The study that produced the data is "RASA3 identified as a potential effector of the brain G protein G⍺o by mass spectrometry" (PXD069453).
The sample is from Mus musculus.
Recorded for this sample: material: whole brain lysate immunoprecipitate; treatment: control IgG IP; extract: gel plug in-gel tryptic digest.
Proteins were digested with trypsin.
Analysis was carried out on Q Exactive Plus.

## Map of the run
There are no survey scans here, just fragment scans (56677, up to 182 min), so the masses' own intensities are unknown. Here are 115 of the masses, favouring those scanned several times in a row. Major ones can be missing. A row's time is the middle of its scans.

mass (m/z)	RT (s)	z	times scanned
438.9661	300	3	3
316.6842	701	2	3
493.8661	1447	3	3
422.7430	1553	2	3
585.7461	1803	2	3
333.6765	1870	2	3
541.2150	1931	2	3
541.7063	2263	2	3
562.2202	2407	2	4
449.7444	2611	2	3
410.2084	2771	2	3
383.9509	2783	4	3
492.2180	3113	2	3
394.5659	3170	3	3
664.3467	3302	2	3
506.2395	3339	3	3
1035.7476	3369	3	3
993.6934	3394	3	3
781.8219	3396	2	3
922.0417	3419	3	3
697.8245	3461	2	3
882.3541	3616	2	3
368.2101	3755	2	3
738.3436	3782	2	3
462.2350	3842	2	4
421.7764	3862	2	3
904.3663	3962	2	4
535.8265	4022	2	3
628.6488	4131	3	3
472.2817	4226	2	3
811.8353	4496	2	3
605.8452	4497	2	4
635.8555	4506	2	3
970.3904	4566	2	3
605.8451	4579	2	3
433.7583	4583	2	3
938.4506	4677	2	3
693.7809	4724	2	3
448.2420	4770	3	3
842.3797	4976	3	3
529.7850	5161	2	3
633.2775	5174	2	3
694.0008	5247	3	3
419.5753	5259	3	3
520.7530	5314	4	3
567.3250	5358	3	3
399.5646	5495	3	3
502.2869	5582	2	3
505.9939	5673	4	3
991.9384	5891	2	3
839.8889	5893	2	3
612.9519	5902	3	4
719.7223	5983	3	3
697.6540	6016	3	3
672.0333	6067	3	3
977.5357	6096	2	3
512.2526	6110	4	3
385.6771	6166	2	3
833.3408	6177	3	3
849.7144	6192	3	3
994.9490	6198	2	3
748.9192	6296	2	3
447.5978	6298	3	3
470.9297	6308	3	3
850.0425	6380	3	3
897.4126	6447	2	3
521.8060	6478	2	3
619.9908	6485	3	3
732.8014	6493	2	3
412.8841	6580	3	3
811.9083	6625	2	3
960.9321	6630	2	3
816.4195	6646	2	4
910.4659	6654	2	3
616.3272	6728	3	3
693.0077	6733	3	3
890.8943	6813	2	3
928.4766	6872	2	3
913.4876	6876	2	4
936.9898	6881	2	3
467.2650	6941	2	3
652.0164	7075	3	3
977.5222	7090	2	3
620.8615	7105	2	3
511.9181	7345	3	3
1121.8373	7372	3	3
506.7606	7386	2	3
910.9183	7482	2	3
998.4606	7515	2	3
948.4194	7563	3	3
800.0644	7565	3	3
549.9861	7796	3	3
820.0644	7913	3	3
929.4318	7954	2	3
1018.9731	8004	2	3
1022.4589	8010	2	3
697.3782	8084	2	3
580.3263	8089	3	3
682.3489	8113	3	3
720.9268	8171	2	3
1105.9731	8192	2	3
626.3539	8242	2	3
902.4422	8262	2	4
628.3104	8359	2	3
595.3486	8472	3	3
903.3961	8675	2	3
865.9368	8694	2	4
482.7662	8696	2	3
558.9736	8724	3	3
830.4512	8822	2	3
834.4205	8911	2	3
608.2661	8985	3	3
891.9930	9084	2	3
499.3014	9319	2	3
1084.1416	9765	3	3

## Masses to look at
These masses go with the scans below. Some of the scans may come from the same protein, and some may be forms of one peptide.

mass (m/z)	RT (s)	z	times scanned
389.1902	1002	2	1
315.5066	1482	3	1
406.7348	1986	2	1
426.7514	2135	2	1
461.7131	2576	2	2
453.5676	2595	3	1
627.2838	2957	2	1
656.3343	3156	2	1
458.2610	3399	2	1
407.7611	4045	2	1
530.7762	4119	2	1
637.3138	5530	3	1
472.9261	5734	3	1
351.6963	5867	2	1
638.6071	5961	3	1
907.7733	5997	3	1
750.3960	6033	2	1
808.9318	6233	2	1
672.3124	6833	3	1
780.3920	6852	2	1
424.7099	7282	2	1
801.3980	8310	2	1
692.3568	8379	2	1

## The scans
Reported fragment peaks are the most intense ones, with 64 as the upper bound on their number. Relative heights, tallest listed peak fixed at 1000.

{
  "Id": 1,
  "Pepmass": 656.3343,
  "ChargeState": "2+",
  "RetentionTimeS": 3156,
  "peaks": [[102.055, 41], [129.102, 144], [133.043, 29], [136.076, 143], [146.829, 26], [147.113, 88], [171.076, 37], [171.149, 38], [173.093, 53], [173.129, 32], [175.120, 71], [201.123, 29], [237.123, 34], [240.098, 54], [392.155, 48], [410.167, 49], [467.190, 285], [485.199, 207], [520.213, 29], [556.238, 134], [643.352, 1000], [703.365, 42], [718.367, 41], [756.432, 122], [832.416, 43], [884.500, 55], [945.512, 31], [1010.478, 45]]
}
Marked peaks: y1 at 175.120 | y6 at 643.352 | y7 at 756.432 | y9 at 884.500 | b2 at 240.098 | b5 at 485.199 | b6 at 556.238 | b4-H2O at 410.167 | b5-H2O at 467.190 | AT internal at 173.093
Shortlist:
  (pyro)-QQSTGAIPATQAR 0.99

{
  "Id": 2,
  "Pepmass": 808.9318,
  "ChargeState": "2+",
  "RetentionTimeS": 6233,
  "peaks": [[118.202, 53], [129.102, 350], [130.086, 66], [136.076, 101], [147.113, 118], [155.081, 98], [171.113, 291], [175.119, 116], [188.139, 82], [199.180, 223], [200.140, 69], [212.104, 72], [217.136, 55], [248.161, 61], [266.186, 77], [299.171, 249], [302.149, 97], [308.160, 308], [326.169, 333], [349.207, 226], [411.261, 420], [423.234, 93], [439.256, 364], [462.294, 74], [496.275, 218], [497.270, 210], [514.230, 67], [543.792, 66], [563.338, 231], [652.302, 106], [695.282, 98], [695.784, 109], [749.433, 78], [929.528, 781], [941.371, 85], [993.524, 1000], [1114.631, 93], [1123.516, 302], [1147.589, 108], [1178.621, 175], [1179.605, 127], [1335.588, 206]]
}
Marked peaks: y1 at 147.113 | y2 at 248.161 | y3 at 349.207 | y4 at 462.294 | y5 at 563.338 | y7 at 749.433 | y9 at 993.524 | y9²⁺ at 497.270 | y11 at 1178.621 | b3 at 326.169 | b4 at 439.256 | b5 at 496.275 | y1-H2O at 129.102 | y1-NH3 at 130.086 | y9-CH4SO at 929.528 | b3-H2O at 308.160 | a4 at 411.261 | IG internal at 171.113 | IGQ internal at 299.171
Shortlist:
  (pyro)-QTIIGQPM(ox)SVTITTK 0.99

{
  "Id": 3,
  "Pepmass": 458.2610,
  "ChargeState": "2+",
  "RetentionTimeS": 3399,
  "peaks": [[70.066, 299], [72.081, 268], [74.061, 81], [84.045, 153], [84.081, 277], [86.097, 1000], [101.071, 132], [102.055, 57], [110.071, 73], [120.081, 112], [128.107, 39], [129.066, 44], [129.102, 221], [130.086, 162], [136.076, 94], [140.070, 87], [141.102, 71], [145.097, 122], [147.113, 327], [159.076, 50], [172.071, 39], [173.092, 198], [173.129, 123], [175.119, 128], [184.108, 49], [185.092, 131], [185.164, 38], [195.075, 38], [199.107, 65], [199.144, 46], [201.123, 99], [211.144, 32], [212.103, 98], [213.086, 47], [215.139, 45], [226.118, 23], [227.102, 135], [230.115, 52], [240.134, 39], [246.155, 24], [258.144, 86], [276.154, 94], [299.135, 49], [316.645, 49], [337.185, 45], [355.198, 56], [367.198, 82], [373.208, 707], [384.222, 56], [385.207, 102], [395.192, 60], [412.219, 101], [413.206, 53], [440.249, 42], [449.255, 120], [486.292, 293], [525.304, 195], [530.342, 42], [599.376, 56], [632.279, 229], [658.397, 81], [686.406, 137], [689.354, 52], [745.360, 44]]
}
Marked peaks: y1 at 147.113 | y2 at 276.154 | y3 at 373.208 | y4 at 486.292 | y5 at 599.376 | y6 at 686.406 | b2 at 230.115 | y1-H2O at 129.102 | y1-NH3 at 130.086 | y2-H2O at 258.144 | y3-H2O at 355.198 | b2-H2O at 212.103 | b2-NH3 at 213.086 | b3-H2O at 299.135 | b4-H2O at 412.219 | b4-NH3 at 413.206 | b5-H2O at 525.304 | a1 at 101.071 | p-H2O²⁺ at 449.255 | SI-CO internal at 173.129 | PE-CO internal at 199.107 | SI internal at 201.123 | LP internal at 211.144 | PE internal at 227.102 | immonium P at 70.066 | immonium T at 74.061 | immonium E-H2O at 84.045 | immonium K-NH3 at 84.081 | immonium L/I at 86.097 | immonium E at 102.055
Shortlist:
  QTSILPEK 0.99

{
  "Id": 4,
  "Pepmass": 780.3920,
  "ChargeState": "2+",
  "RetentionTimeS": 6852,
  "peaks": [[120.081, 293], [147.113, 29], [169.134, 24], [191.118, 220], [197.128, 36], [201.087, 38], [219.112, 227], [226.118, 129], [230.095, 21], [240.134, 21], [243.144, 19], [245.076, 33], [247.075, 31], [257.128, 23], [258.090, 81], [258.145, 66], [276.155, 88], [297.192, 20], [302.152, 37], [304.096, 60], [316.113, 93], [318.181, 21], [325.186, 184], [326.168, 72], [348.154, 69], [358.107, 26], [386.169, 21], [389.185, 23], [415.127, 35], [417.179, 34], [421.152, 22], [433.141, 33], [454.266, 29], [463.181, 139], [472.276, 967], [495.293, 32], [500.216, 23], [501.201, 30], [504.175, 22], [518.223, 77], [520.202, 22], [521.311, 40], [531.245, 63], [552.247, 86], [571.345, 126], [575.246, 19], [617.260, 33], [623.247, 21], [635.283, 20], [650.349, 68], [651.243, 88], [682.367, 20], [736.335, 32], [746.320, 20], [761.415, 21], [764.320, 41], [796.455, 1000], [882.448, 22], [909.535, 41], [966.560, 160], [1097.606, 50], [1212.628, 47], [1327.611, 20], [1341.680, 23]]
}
Marked peaks: y1 at 147.113 | y2 at 276.155 | y4 at 472.276 | y5 at 571.345 | y7 at 796.455 | y8 at 909.535 | y9 at 966.560 | y10 at 1097.606 | y11 at 1212.628 | y12 at 1341.680 | b2 at 219.112 | b3 at 348.154 | b4 at 463.181 | b6 at 651.243 | b7 at 764.320 | y2-H2O at 258.145 | y4-H2O at 454.266 | b7-H2O at 746.320 | a2 at 191.118 | a6 at 623.247 | a7 at 736.335 | VP-CO internal at 169.134 | VP internal at 197.128 | AE internal at 201.087 | PQ internal at 226.118 | ED internal at 245.076 | DM internal at 247.075 | MGI internal at 302.152 | DMG internal at 304.096 | AED internal at 316.113 | PQV internal at 325.186 | PVE internal at 326.168 | DMGI internal at 417.179 | EDMG internal at 433.141 | PQVPV internal at 521.311 | PQVPVE internal at 650.349 | immonium F at 120.081
Shortlist:
  FAEDMGIPQVPVEK 0.99

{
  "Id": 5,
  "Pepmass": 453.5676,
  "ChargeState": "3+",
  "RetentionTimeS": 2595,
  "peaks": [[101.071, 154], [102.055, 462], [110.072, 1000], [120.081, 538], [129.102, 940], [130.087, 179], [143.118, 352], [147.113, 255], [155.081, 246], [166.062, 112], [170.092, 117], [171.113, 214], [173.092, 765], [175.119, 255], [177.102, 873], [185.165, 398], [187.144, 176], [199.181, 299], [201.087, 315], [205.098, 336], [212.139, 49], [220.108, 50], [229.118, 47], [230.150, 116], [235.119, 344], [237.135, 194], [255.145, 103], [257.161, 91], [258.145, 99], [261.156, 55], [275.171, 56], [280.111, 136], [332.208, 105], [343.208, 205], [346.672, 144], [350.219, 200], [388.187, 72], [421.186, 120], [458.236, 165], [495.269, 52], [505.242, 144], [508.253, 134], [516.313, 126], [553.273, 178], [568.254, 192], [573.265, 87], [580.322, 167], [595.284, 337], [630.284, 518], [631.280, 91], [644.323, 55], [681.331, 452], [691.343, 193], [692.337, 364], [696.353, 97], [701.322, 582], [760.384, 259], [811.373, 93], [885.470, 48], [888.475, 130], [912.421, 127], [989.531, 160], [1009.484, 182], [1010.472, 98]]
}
Marked peaks: y1 at 147.113 | y2 at 261.156 | y3 at 421.186 | y4 at 568.254 | y5 at 696.353 | y6 at 811.373 | y7 at 912.421 | y8 at 1009.484 | y8²⁺ at 505.242 | b3 at 350.219 | y1-H2O at 129.102 | y1-NH3 at 130.087 | b3-H2O at 332.208 | a2 at 185.165 | immonium H at 110.072 | immonium F at 120.081
Shortlist:
  LVHPTDKFC(cam)NK 0.99

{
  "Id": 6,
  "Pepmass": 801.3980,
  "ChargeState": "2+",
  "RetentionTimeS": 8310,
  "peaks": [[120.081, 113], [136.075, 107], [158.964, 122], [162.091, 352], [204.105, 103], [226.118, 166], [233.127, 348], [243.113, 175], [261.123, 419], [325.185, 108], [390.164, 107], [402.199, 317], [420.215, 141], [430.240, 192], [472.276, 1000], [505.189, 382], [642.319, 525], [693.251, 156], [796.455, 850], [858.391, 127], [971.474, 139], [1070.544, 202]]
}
Marked peaks: y4 at 472.276 | y7 at 796.455 | b2 at 261.123 | b3 at 390.164 | b4 at 505.189 | b6 at 693.251 | b2-H2O at 243.113 | a1 at 162.091 | a2 at 233.127 | PQ internal at 226.118 | PQV internal at 325.185 | immonium F at 120.081
Shortlist:
  (ac)-FAEDMGIPQVPVEK 0.40

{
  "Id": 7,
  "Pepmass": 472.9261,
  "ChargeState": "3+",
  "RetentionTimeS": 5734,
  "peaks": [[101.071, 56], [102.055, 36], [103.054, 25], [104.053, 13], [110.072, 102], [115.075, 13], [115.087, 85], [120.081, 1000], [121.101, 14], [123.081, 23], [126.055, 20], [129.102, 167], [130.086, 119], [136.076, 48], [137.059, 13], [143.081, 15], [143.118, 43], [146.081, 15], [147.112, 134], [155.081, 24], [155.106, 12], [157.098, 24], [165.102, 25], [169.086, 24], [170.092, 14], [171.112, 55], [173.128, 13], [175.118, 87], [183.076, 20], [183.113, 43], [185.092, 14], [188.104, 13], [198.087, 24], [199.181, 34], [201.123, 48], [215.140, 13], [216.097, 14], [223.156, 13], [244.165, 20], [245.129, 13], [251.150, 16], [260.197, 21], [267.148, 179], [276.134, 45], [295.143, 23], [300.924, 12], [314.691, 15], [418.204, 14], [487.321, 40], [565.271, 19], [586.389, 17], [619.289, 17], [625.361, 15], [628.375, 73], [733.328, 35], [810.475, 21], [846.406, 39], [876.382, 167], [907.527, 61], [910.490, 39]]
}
Marked peaks: y1 at 147.112 | y2 at 260.197 | y4 at 487.321 | y4²⁺ at 244.165 | y5 at 586.389 | y7 at 810.475 | y8 at 907.527 | b2 at 295.143 | y1-H2O at 129.102 | y1-NH3 at 130.086 | a2 at 267.148 | SP-CO internal at 157.098 | SP internal at 185.092 | QS-CO internal at 188.104 | QS-H2O internal at 198.087 | QS internal at 216.097 | FQ internal at 276.134 | immonium Q at 101.071 | immonium H at 110.072 | immonium F at 120.081
Shortlist:
  FFQSPSHVNLLK 0.99

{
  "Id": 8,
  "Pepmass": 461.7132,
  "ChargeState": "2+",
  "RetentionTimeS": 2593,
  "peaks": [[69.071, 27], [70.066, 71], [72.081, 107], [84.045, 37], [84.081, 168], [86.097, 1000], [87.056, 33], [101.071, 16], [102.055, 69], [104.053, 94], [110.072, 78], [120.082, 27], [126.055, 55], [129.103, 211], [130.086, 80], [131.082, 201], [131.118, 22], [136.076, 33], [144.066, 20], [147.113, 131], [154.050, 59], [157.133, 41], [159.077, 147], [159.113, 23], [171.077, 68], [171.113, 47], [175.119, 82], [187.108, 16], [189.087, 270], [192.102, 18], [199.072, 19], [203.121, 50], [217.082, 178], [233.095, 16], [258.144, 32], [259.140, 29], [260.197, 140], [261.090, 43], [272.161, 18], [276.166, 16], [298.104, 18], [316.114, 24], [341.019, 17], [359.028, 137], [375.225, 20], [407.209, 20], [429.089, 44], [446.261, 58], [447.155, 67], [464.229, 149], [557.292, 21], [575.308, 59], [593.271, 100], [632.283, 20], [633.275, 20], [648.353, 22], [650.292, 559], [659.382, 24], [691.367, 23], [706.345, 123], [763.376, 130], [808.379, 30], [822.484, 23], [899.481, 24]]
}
Marked peaks: y1 at 147.113 | y2 at 260.197 | y3 at 375.225 | y4 at 446.261 | y5 at 575.308 | y6 at 706.345 | b2 at 217.082 | y1-H2O at 129.103 | y1-NH3 at 130.086 | y5-H2O at 557.292 | b2-H2O at 199.072 | a2 at 189.087 | EAD-H2O internal at 298.104 | EAD internal at 316.114 | MEAD internal at 447.155 | immonium E-H2O at 84.045 | immonium K-NH3 at 84.081 | immonium L/I at 86.097 | immonium E at 102.055 | immonium M at 104.053
Shortlist:
  SEMEADIK 0.99
Looks chimeric with: SAIGEGMTR [z=2] - b2 at 159.077 | y1 at 175.119 | b3 at 272.161 | y2 at 276.166 | y3 at 407.209 | y4 at 464.229 | y5 at 593.271 | y6 at 650.292 | y7 at 763.376

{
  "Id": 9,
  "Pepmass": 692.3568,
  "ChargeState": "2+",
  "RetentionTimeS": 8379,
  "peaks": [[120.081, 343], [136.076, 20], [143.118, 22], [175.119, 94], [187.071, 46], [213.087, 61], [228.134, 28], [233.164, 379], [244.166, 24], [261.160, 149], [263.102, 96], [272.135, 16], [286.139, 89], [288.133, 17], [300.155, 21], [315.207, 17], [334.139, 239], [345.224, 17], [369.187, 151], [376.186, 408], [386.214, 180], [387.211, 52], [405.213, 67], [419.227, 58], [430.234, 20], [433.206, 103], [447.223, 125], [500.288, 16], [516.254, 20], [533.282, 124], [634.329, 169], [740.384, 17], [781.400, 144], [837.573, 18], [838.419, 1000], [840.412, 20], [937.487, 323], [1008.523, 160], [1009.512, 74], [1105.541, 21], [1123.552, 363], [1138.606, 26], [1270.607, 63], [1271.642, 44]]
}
Marked peaks: y1 at 175.119 | y3 at 386.214 | y4 at 533.282 | y5 at 634.329 | y6 at 781.400 | y7 at 838.419 | y8 at 937.487 | y9 at 1008.523 | y10 at 1123.552 | b2 at 261.160 | b3 at 376.186 | b4 at 447.223 | y2-NH3 at 272.135 | y3-NH3 at 369.187 | y4-NH3 at 516.254 | y10-H2O at 1105.541 | a2 at 233.164 | a4 at 419.227 | DA internal at 187.071 | AVG internal at 228.134 | FD internal at 263.102 | DAV internal at 286.139 | FDA internal at 334.139 | VGFT internal at 405.213 | FDAV internal at 433.206 | immonium F at 120.081
Shortlist:
  IFDAVGFTFPNR 0.99

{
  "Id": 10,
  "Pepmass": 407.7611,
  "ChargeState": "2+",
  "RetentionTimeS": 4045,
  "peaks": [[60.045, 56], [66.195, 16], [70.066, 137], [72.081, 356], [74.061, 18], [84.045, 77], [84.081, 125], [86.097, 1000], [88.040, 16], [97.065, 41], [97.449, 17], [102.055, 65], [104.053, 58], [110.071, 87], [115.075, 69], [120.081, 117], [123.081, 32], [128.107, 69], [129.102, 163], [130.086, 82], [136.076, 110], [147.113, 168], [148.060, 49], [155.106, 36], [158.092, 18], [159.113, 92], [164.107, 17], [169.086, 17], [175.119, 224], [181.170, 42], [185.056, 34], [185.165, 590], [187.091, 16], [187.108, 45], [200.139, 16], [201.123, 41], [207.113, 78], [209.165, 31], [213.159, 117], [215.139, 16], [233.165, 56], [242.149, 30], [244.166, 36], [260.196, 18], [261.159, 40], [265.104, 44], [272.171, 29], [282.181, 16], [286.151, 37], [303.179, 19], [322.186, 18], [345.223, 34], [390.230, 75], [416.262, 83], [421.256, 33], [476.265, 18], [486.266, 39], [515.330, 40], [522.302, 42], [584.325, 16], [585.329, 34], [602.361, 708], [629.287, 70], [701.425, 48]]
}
Marked peaks: y1 at 175.119 | y2 at 303.179 | y3 at 416.262 | y4 at 515.330 | y5 at 602.361 | y6 at 701.425 | b2 at 213.159 | y1-NH3 at 158.092 | y2-NH3 at 286.151 | y5-NH3 at 585.329 | b3-H2O at 282.181 | a2 at 185.165 | VS-CO internal at 159.113 | VS internal at 187.108 | LQ internal at 242.149 | immonium S at 60.045 | immonium V at 72.081 | immonium Q-NH3 at 84.045 | immonium L/I at 86.097
Shortlist:
  LVSVLQR 0.99

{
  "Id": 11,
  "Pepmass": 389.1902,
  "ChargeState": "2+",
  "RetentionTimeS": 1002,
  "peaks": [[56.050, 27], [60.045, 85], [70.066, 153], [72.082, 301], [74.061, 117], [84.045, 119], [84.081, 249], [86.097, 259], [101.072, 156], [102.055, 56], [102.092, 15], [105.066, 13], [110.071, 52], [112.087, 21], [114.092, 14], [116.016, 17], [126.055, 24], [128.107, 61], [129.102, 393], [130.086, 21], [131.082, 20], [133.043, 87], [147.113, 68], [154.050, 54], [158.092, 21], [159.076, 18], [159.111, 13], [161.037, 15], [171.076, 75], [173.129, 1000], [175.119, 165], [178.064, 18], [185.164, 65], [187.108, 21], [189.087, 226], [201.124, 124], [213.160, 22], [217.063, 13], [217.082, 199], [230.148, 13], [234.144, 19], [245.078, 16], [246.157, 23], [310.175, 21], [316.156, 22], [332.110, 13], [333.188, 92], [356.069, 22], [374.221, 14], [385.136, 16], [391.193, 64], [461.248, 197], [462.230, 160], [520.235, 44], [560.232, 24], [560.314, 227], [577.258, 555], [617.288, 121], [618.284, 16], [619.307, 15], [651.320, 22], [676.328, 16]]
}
Marked peaks: y1 at 175.119 | y2 at 246.157 | y3 at 333.188 | y4 at 462.230 | y5 at 577.258 | y6 at 676.328 | b2 at 201.124 | y1-NH3 at 158.092 | y5-NH3 at 560.232 | a1 at 74.061 | a2 at 173.129 | SA-CO internal at 131.082 | SA internal at 159.076 | ES-CO internal at 189.087 | ES internal at 217.082 | DE internal at 245.078 | DES internal at 332.110 | immonium S at 60.045 | immonium V at 72.082 | immonium E-H2O at 84.045 | immonium E at 102.055 | immonium R-NH3 at 112.087
Shortlist:
  TVDESAR 0.99

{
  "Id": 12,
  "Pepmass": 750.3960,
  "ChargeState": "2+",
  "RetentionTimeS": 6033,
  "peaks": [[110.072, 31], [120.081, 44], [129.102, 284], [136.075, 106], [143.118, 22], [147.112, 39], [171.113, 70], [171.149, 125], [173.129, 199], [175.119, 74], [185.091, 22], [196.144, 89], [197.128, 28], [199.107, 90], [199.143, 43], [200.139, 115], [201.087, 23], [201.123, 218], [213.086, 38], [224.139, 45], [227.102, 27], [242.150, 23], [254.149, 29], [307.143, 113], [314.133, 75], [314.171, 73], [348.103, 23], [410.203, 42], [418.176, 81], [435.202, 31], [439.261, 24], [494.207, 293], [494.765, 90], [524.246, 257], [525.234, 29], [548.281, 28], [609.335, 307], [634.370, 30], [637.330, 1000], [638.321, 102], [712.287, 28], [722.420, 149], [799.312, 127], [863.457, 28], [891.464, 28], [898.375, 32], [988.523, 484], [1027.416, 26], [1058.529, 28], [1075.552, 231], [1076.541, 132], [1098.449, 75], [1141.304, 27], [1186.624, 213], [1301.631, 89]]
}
Marked peaks: y1 at 175.119 | y5 at 634.370 | y7 at 891.464 | y8 at 988.523 | y8²⁺ at 494.765 | y10 at 1186.624 | y11 at 1301.631 | b2 at 199.143 | b3 at 314.171 | b6 at 609.335 | a2 at 171.149 | DPT internal at 314.133 | immonium F at 120.081
Shortlist:
  VVDPTPEQLQAFR 0.99

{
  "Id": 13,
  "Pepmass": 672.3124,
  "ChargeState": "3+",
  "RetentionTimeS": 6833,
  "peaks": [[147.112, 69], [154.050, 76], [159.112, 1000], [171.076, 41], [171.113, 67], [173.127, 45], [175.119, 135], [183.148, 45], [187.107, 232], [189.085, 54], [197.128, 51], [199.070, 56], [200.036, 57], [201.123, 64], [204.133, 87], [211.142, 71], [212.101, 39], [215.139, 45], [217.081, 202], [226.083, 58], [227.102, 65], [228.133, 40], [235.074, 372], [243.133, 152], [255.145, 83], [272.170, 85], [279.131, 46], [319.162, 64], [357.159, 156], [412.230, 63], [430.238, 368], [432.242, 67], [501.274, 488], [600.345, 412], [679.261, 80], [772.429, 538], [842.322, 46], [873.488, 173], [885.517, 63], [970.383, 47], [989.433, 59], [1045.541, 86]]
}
Marked peaks: y1 at 175.119 | y2 at 272.170 | y4 at 430.238 | y5 at 501.274 | y6 at 600.345 | y8 at 772.429 | y9 at 885.517 | y10 at 1045.541 | b2 at 235.074 | b6 at 679.261 | b7 at 842.322 | b8 at 970.383 | y2-NH3 at 255.145 | y4-H2O at 412.230 | b2-CH4SO at 171.076 | AV internal at 171.113 | DT-CO internal at 189.085 | LT-H2O internal at 197.128 | DT-H2O internal at 199.070 | LT internal at 215.139 | DT internal at 217.081 | VAG internal at 228.133
Shortlist:
  SM(ox)IDDTYQC(cam)LTAVAGTPR 0.99

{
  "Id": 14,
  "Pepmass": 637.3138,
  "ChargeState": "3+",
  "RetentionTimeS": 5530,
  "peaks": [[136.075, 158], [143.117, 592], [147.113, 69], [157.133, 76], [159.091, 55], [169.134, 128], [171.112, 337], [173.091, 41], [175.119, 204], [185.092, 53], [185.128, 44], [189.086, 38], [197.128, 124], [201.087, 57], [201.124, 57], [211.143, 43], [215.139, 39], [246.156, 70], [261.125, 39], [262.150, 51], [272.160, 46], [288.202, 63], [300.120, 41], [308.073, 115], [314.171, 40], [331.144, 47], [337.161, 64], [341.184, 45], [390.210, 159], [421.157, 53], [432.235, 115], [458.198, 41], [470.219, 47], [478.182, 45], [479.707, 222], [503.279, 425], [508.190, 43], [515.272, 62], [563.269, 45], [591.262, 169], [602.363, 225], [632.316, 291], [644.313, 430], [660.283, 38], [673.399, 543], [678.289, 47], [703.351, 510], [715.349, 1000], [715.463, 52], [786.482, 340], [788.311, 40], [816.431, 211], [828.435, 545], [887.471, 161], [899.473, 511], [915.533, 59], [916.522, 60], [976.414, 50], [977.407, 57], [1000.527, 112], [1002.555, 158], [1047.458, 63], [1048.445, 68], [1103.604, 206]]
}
Marked peaks: y1 at 175.119 | y2 at 246.156 | y3 at 432.235 | y4 at 503.279 | y5 at 632.316 | b2 at 171.112 | b3 at 331.144 | b4 at 478.182 | b5 at 591.262 | b6 at 678.289 | b6-H2O at 660.283 | b9-H2O at 976.414 | b9-NH3 at 977.407 | b10-H2O at 1047.458 | b10-NH3 at 1048.445 | a2 at 143.117 | a5 at 563.269 | C(cam)M(ox)L internal at 421.157 | C(cam)M(ox)LS internal at 508.190 | immonium W at 159.091
Shortlist:
  AVC(cam)M(ox)LSNTTAIVEAWAR selected as M+1 0.95

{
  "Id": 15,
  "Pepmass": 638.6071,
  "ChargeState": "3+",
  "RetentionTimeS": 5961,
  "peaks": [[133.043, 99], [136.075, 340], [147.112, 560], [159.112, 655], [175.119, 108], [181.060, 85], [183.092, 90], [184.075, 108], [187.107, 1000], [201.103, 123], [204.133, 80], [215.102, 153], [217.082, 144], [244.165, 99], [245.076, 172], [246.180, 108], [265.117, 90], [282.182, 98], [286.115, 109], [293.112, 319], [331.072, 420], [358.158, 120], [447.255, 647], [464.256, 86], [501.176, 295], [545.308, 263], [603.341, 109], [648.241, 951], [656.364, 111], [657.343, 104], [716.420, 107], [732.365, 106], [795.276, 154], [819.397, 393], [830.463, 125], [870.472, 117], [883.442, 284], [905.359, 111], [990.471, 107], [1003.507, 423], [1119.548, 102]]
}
Marked peaks: y1 at 147.112 | y2 at 246.180 | y5 at 603.341 | y6 at 716.420 | y7 at 830.463 | y9 at 1119.548 | b4 at 501.176 | b5 at 648.241 | b6 at 795.276 | LDE internal at 358.158 | immonium C(cam) at 133.043
Shortlist:
  HM(ox)SEFM(ox)EC(cam)NLDELVK 0.99

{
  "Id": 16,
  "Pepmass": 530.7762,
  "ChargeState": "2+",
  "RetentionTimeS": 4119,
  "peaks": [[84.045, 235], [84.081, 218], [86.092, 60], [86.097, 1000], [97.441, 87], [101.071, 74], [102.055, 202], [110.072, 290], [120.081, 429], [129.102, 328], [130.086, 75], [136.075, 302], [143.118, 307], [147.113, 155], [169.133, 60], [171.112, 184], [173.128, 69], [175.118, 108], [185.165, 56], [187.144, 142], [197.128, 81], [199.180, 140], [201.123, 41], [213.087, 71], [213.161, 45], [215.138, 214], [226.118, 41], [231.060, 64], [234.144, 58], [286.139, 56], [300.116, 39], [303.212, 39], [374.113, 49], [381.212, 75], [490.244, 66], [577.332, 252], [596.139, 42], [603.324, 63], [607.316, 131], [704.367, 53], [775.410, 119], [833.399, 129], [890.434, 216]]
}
Marked peaks: y1 at 175.118 | y4 at 490.244 | y5 at 603.324 | y6 at 704.367 | y7 at 775.410 | y8 at 890.434 | b2 at 171.112 | b3 at 286.139 | a2 at 143.118 | immonium L/I at 86.097
Shortlist:
  AVDATLMSPR 0.99

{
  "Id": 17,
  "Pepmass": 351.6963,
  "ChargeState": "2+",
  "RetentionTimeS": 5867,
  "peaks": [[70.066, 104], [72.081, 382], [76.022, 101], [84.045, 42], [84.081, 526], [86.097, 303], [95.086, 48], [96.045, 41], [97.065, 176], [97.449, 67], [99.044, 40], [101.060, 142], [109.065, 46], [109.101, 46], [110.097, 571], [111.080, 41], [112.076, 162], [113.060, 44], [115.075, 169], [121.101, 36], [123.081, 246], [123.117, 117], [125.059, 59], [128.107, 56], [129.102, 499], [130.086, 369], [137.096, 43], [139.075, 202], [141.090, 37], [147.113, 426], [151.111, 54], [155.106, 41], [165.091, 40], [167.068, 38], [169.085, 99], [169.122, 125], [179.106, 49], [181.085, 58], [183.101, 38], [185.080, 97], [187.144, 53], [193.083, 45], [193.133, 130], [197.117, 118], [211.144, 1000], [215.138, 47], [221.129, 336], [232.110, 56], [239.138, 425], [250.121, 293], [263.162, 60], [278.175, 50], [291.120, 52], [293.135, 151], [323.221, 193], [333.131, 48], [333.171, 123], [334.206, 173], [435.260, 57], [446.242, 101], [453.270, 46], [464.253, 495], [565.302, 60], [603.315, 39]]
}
Marked peaks: no ion series assigned
Shortlist: no confident match

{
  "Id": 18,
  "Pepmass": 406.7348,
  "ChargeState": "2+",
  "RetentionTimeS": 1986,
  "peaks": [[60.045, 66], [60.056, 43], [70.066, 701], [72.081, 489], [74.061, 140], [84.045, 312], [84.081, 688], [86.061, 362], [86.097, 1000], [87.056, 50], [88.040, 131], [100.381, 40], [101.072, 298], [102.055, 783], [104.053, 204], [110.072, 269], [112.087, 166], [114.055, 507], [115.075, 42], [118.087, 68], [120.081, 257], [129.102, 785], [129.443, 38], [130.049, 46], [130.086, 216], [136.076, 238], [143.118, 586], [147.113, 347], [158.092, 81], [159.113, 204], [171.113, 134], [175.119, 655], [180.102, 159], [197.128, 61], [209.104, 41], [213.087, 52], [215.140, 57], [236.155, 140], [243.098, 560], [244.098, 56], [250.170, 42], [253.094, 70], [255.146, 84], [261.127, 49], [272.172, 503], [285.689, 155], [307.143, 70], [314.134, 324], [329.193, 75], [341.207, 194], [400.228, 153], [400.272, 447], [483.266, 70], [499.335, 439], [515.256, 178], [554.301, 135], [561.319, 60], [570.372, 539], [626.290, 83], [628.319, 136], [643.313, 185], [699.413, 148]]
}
Marked peaks: y1 at 175.119 | y2 at 272.172 | y3 at 400.272 | y4 at 499.335 | y4²⁺ at 250.170 | y5 at 570.372 | y5²⁺ at 285.689 | y6 at 699.413 | b1 at 114.055 | b2 at 243.098 | b3 at 314.134 | y1-NH3 at 158.092 | y2-NH3 at 255.146 | y6-H2O²⁺ at 341.207 | a1 at 86.061 | AV-CO internal at 143.118 | AV internal at 171.113 | immonium P at 70.066 | immonium V at 72.081 | immonium E-H2O at 84.045 | immonium K-NH3 at 84.081 | immonium E at 102.055 | immonium R-NH3 at 112.087
Shortlist:
  (ac)-AEAVKPR 0.99

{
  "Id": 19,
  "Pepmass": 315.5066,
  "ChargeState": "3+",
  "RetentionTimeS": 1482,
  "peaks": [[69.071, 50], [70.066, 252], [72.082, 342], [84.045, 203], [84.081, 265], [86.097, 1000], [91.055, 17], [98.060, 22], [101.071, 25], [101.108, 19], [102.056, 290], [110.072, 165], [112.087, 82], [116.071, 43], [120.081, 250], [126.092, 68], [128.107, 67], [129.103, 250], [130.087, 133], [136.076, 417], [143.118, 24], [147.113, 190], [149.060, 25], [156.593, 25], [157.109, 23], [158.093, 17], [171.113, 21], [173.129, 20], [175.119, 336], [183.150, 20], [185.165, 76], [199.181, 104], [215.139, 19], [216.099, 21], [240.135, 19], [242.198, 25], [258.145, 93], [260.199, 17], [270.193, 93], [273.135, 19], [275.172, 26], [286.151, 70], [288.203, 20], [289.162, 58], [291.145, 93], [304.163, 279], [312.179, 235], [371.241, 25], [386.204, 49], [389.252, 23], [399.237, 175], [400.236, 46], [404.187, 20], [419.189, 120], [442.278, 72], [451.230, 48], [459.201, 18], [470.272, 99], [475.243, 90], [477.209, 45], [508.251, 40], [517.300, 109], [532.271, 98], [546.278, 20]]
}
Marked peaks: y1 at 175.119 | y2 at 312.179 | y2²⁺ at 156.593 | y3 at 475.243 | y4 at 546.278 | b2 at 270.193 | b3 at 399.237 | b4 at 470.272 | y1-H2O at 157.109 | y1-NH3 at 158.093 | a2 at 242.198 | a3 at 371.241 | a4 at 442.278 | immonium E-H2O at 84.045 | immonium L/I at 86.097 | immonium E at 102.056 | immonium H at 110.072 | immonium R-NH3 at 112.087 | immonium Y at 136.076
Shortlist:
  RLEAYHR 0.99

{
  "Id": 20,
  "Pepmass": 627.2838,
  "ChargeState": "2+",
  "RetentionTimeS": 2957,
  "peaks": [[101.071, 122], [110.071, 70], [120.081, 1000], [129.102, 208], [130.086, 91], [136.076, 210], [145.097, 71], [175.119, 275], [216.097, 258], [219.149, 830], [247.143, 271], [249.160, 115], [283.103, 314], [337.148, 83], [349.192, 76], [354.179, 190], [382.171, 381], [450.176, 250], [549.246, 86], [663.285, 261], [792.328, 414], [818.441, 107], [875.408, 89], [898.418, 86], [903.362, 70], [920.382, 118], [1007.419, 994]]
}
Marked peaks: y1 at 175.119 | y3 at 450.176 | y4 at 549.246 | y5 at 663.285 | y6 at 792.328 | y7 at 920.382 | y8 at 1007.419 | b2 at 247.143 | y7-NH3 at 903.362 | a2 at 219.149 | SQ internal at 216.097 | immonium Q at 101.071 | immonium F at 120.081
Shortlist:
  VFSQENVC(cam)DR 0.99

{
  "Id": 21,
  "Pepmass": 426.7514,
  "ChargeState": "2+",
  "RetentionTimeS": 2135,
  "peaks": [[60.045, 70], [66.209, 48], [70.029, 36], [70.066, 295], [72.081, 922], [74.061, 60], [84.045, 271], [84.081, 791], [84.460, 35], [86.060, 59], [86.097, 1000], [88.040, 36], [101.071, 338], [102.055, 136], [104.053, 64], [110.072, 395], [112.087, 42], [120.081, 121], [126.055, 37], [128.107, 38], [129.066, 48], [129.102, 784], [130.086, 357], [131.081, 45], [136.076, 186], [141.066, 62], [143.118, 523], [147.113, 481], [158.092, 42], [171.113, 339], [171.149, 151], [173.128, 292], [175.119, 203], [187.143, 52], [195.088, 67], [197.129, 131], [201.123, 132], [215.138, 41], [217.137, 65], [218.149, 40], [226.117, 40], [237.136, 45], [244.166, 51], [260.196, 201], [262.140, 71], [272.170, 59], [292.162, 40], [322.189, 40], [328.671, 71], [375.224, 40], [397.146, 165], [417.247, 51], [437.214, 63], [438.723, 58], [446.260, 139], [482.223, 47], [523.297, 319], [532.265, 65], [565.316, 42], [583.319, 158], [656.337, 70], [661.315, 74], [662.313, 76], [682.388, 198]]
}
Marked peaks: y1 at 147.113 | y2 at 262.140 | y3 at 375.224 | y4 at 446.260 | y5 at 583.319 | y5²⁺ at 292.162 | y6 at 682.388 | b2 at 171.113 | y1-H2O at 129.102 | y1-NH3 at 130.086 | a2 at 143.118 | VH internal at 237.136 | HAL internal at 322.189 | HALD internal at 437.214 | immonium V at 72.081 | immonium K-NH3 at 84.081 | immonium L/I at 86.097 | immonium D at 88.040 | immonium H at 110.072
Shortlist:
  AVVHALDK 0.99

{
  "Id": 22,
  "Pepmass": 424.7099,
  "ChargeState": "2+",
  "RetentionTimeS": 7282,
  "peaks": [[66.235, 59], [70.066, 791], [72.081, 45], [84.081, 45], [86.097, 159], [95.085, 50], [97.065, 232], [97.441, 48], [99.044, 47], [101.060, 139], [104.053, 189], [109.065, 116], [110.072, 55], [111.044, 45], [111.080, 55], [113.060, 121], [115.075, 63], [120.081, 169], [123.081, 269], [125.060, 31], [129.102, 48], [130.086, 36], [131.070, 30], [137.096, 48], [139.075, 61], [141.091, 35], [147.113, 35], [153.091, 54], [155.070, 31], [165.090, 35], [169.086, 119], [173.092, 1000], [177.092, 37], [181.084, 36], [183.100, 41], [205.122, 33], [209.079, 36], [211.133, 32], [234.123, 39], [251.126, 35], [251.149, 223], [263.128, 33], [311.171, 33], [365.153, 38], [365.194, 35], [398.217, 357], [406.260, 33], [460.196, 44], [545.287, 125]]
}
Marked peaks: no ion series assigned
Shortlist: not identified

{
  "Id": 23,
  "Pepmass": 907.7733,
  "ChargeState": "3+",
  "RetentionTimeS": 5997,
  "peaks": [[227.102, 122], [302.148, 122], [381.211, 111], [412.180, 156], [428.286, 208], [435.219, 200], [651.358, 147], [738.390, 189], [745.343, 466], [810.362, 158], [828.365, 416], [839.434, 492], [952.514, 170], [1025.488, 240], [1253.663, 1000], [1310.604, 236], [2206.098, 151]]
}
Marked peaks: y5 at 651.358 | y6 at 738.390 | y7 at 839.434 | y8 at 952.514 | y11 at 1253.663 | b9 at 828.365 | b14 at 1310.604 | b9-H2O at 810.362 | PE internal at 227.102 | PGF internal at 302.148 | PEGQ internal at 412.180
Shortlist:
  VPAEGSEGTPEGQAGTPGFLTSPELHR 0.90

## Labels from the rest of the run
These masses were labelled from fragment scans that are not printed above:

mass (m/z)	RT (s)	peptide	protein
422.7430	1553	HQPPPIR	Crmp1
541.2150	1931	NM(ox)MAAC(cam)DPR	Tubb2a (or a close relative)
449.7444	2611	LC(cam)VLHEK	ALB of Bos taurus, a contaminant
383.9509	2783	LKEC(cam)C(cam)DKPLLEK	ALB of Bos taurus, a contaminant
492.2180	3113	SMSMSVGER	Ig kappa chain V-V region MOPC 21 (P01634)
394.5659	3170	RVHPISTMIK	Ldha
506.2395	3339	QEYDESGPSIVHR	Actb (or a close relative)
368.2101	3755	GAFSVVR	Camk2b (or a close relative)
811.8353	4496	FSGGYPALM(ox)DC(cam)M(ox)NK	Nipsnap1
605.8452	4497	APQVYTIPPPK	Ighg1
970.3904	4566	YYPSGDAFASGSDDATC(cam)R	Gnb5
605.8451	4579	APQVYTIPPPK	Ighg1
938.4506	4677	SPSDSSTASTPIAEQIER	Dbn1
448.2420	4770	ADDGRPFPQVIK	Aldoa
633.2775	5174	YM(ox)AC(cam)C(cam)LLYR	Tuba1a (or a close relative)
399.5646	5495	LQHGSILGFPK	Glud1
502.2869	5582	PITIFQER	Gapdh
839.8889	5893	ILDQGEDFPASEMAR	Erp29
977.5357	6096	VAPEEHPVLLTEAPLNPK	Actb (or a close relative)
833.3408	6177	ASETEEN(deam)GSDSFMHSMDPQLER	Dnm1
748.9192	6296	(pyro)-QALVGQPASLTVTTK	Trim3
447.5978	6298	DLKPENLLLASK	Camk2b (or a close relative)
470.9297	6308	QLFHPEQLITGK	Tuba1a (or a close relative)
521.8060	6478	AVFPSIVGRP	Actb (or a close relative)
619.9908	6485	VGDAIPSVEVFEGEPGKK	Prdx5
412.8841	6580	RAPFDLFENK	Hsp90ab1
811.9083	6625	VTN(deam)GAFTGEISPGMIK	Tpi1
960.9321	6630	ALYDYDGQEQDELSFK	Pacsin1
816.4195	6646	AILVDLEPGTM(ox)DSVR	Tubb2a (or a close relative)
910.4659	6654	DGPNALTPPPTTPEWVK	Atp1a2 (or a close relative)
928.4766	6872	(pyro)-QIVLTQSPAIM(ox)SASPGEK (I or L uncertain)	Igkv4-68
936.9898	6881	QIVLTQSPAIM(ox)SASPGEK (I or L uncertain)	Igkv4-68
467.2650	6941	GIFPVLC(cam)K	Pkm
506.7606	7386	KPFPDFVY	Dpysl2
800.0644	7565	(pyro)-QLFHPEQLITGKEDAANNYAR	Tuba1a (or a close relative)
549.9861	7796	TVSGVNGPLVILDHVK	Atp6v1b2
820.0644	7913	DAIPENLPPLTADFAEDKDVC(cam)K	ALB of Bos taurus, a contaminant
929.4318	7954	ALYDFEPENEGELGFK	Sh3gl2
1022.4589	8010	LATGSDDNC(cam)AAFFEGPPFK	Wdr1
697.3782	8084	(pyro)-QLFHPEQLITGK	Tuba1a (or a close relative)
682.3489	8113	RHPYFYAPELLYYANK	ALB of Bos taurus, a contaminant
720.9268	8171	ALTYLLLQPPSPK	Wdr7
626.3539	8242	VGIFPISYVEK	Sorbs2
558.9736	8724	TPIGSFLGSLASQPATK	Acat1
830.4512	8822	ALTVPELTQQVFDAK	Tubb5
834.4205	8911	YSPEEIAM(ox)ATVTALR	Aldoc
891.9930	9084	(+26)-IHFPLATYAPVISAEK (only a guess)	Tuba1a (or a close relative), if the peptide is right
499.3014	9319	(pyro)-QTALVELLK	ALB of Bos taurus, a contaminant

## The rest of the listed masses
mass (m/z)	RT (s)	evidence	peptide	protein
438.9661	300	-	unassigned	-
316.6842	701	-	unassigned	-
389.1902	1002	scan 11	TVDESAR	Pals2
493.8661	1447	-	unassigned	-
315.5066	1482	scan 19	RLEAYHR	Ak5
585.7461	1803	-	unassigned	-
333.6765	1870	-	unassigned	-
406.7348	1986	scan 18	(ac)-AEAVKPR	Epg5
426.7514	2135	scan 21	AVVHALDK	Epg5
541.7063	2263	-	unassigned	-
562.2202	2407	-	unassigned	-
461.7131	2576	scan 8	SEMEADIK	Pals2
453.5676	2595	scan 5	LVHPTDKFC(cam)NK	Cyfip2
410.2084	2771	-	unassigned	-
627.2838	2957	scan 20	VFSQENVC(cam)DR	Cracdl
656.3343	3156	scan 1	(pyro)-QQSTGAIPATQAR	Tom1
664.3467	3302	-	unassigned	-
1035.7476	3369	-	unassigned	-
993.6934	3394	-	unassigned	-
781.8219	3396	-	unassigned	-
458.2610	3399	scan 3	QTSILPEK	Trim2
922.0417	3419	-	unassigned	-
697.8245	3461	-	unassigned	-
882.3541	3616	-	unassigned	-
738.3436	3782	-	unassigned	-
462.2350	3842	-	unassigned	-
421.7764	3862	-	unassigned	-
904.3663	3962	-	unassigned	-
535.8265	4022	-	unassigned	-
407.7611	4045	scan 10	LVSVLQR	Epg5
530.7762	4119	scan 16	AVDATLMSPR	Tenm2
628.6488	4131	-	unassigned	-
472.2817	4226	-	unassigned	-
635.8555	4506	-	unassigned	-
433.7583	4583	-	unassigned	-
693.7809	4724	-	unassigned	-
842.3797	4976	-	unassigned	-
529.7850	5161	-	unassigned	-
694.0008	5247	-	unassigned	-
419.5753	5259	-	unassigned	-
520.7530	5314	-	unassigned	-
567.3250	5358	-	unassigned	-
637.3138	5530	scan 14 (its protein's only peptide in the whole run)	AVC(cam)M(ox)LSNTTAIVEAWAR selected as M+1	Tubal3 (rests on one peptide)
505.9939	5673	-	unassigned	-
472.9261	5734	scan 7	FFQSPSHVNLLK	Epg5
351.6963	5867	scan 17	unassigned	-
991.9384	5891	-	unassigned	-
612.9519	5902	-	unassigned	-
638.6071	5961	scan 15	HM(ox)SEFM(ox)EC(cam)NLDELVK	Psma1
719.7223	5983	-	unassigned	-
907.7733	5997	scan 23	VPAEGSEGTPEGQAGTPGFLTSPELHR	Epg5
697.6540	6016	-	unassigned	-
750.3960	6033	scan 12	VVDPTPEQLQAFR	Raf1
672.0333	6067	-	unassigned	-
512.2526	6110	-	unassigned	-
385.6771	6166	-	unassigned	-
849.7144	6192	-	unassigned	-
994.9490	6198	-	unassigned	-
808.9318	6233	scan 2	(pyro)-QTIIGQPM(ox)SVTITTK	Trim2
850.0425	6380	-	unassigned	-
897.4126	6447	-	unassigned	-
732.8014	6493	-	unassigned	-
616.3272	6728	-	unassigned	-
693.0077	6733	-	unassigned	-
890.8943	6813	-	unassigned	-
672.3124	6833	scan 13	SM(ox)IDDTYQC(cam)LTAVAGTPR	Ncdn
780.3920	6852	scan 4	FAEDMGIPQVPVEK	Asrgl1
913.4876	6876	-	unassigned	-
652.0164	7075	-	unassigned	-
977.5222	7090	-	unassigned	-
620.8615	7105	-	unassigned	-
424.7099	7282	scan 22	unassigned	-
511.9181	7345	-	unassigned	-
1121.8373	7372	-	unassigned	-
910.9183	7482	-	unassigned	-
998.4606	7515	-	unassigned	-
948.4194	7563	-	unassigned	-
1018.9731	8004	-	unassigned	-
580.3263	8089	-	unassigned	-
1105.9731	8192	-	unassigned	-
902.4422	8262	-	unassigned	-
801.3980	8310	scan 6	(ac)-FAEDMGIPQVPVEK (only a guess)	Asrgl1, if the peptide is right
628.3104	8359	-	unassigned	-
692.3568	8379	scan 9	IFDAVGFTFPNR	Ncdn
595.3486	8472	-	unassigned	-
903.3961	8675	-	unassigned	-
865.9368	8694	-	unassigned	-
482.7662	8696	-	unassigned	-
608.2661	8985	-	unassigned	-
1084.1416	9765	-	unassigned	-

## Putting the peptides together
- Scans 2 and 3: 2 peptides of Tripartite motif-containing protein 2 (Trim2, Q9ESN6). These scans cover residues 65-72 and 337-351 of its 744 residues.
- Scans 7, 10, 18, 21 and 23: 5 peptides of Ectopic P granules protein 5 homolog (Epg5, Q80TA9). These scans cover residues 2-8, 458-464, 1050-1057, 1332-1343 and 1365-1391 of its 2572 residues.
- Scans 8 and 11: 2 peptides of Protein PALS2 (Pals2, Q9JLB0). These scans cover residues 406-413 and 502-508 of its 553 residues.
- Scans 9 and 13: 2 peptides of Neurochondrin (Ncdn, Q9Z0E0). These scans cover residues 76-87 and 150-167 of its 729 residues.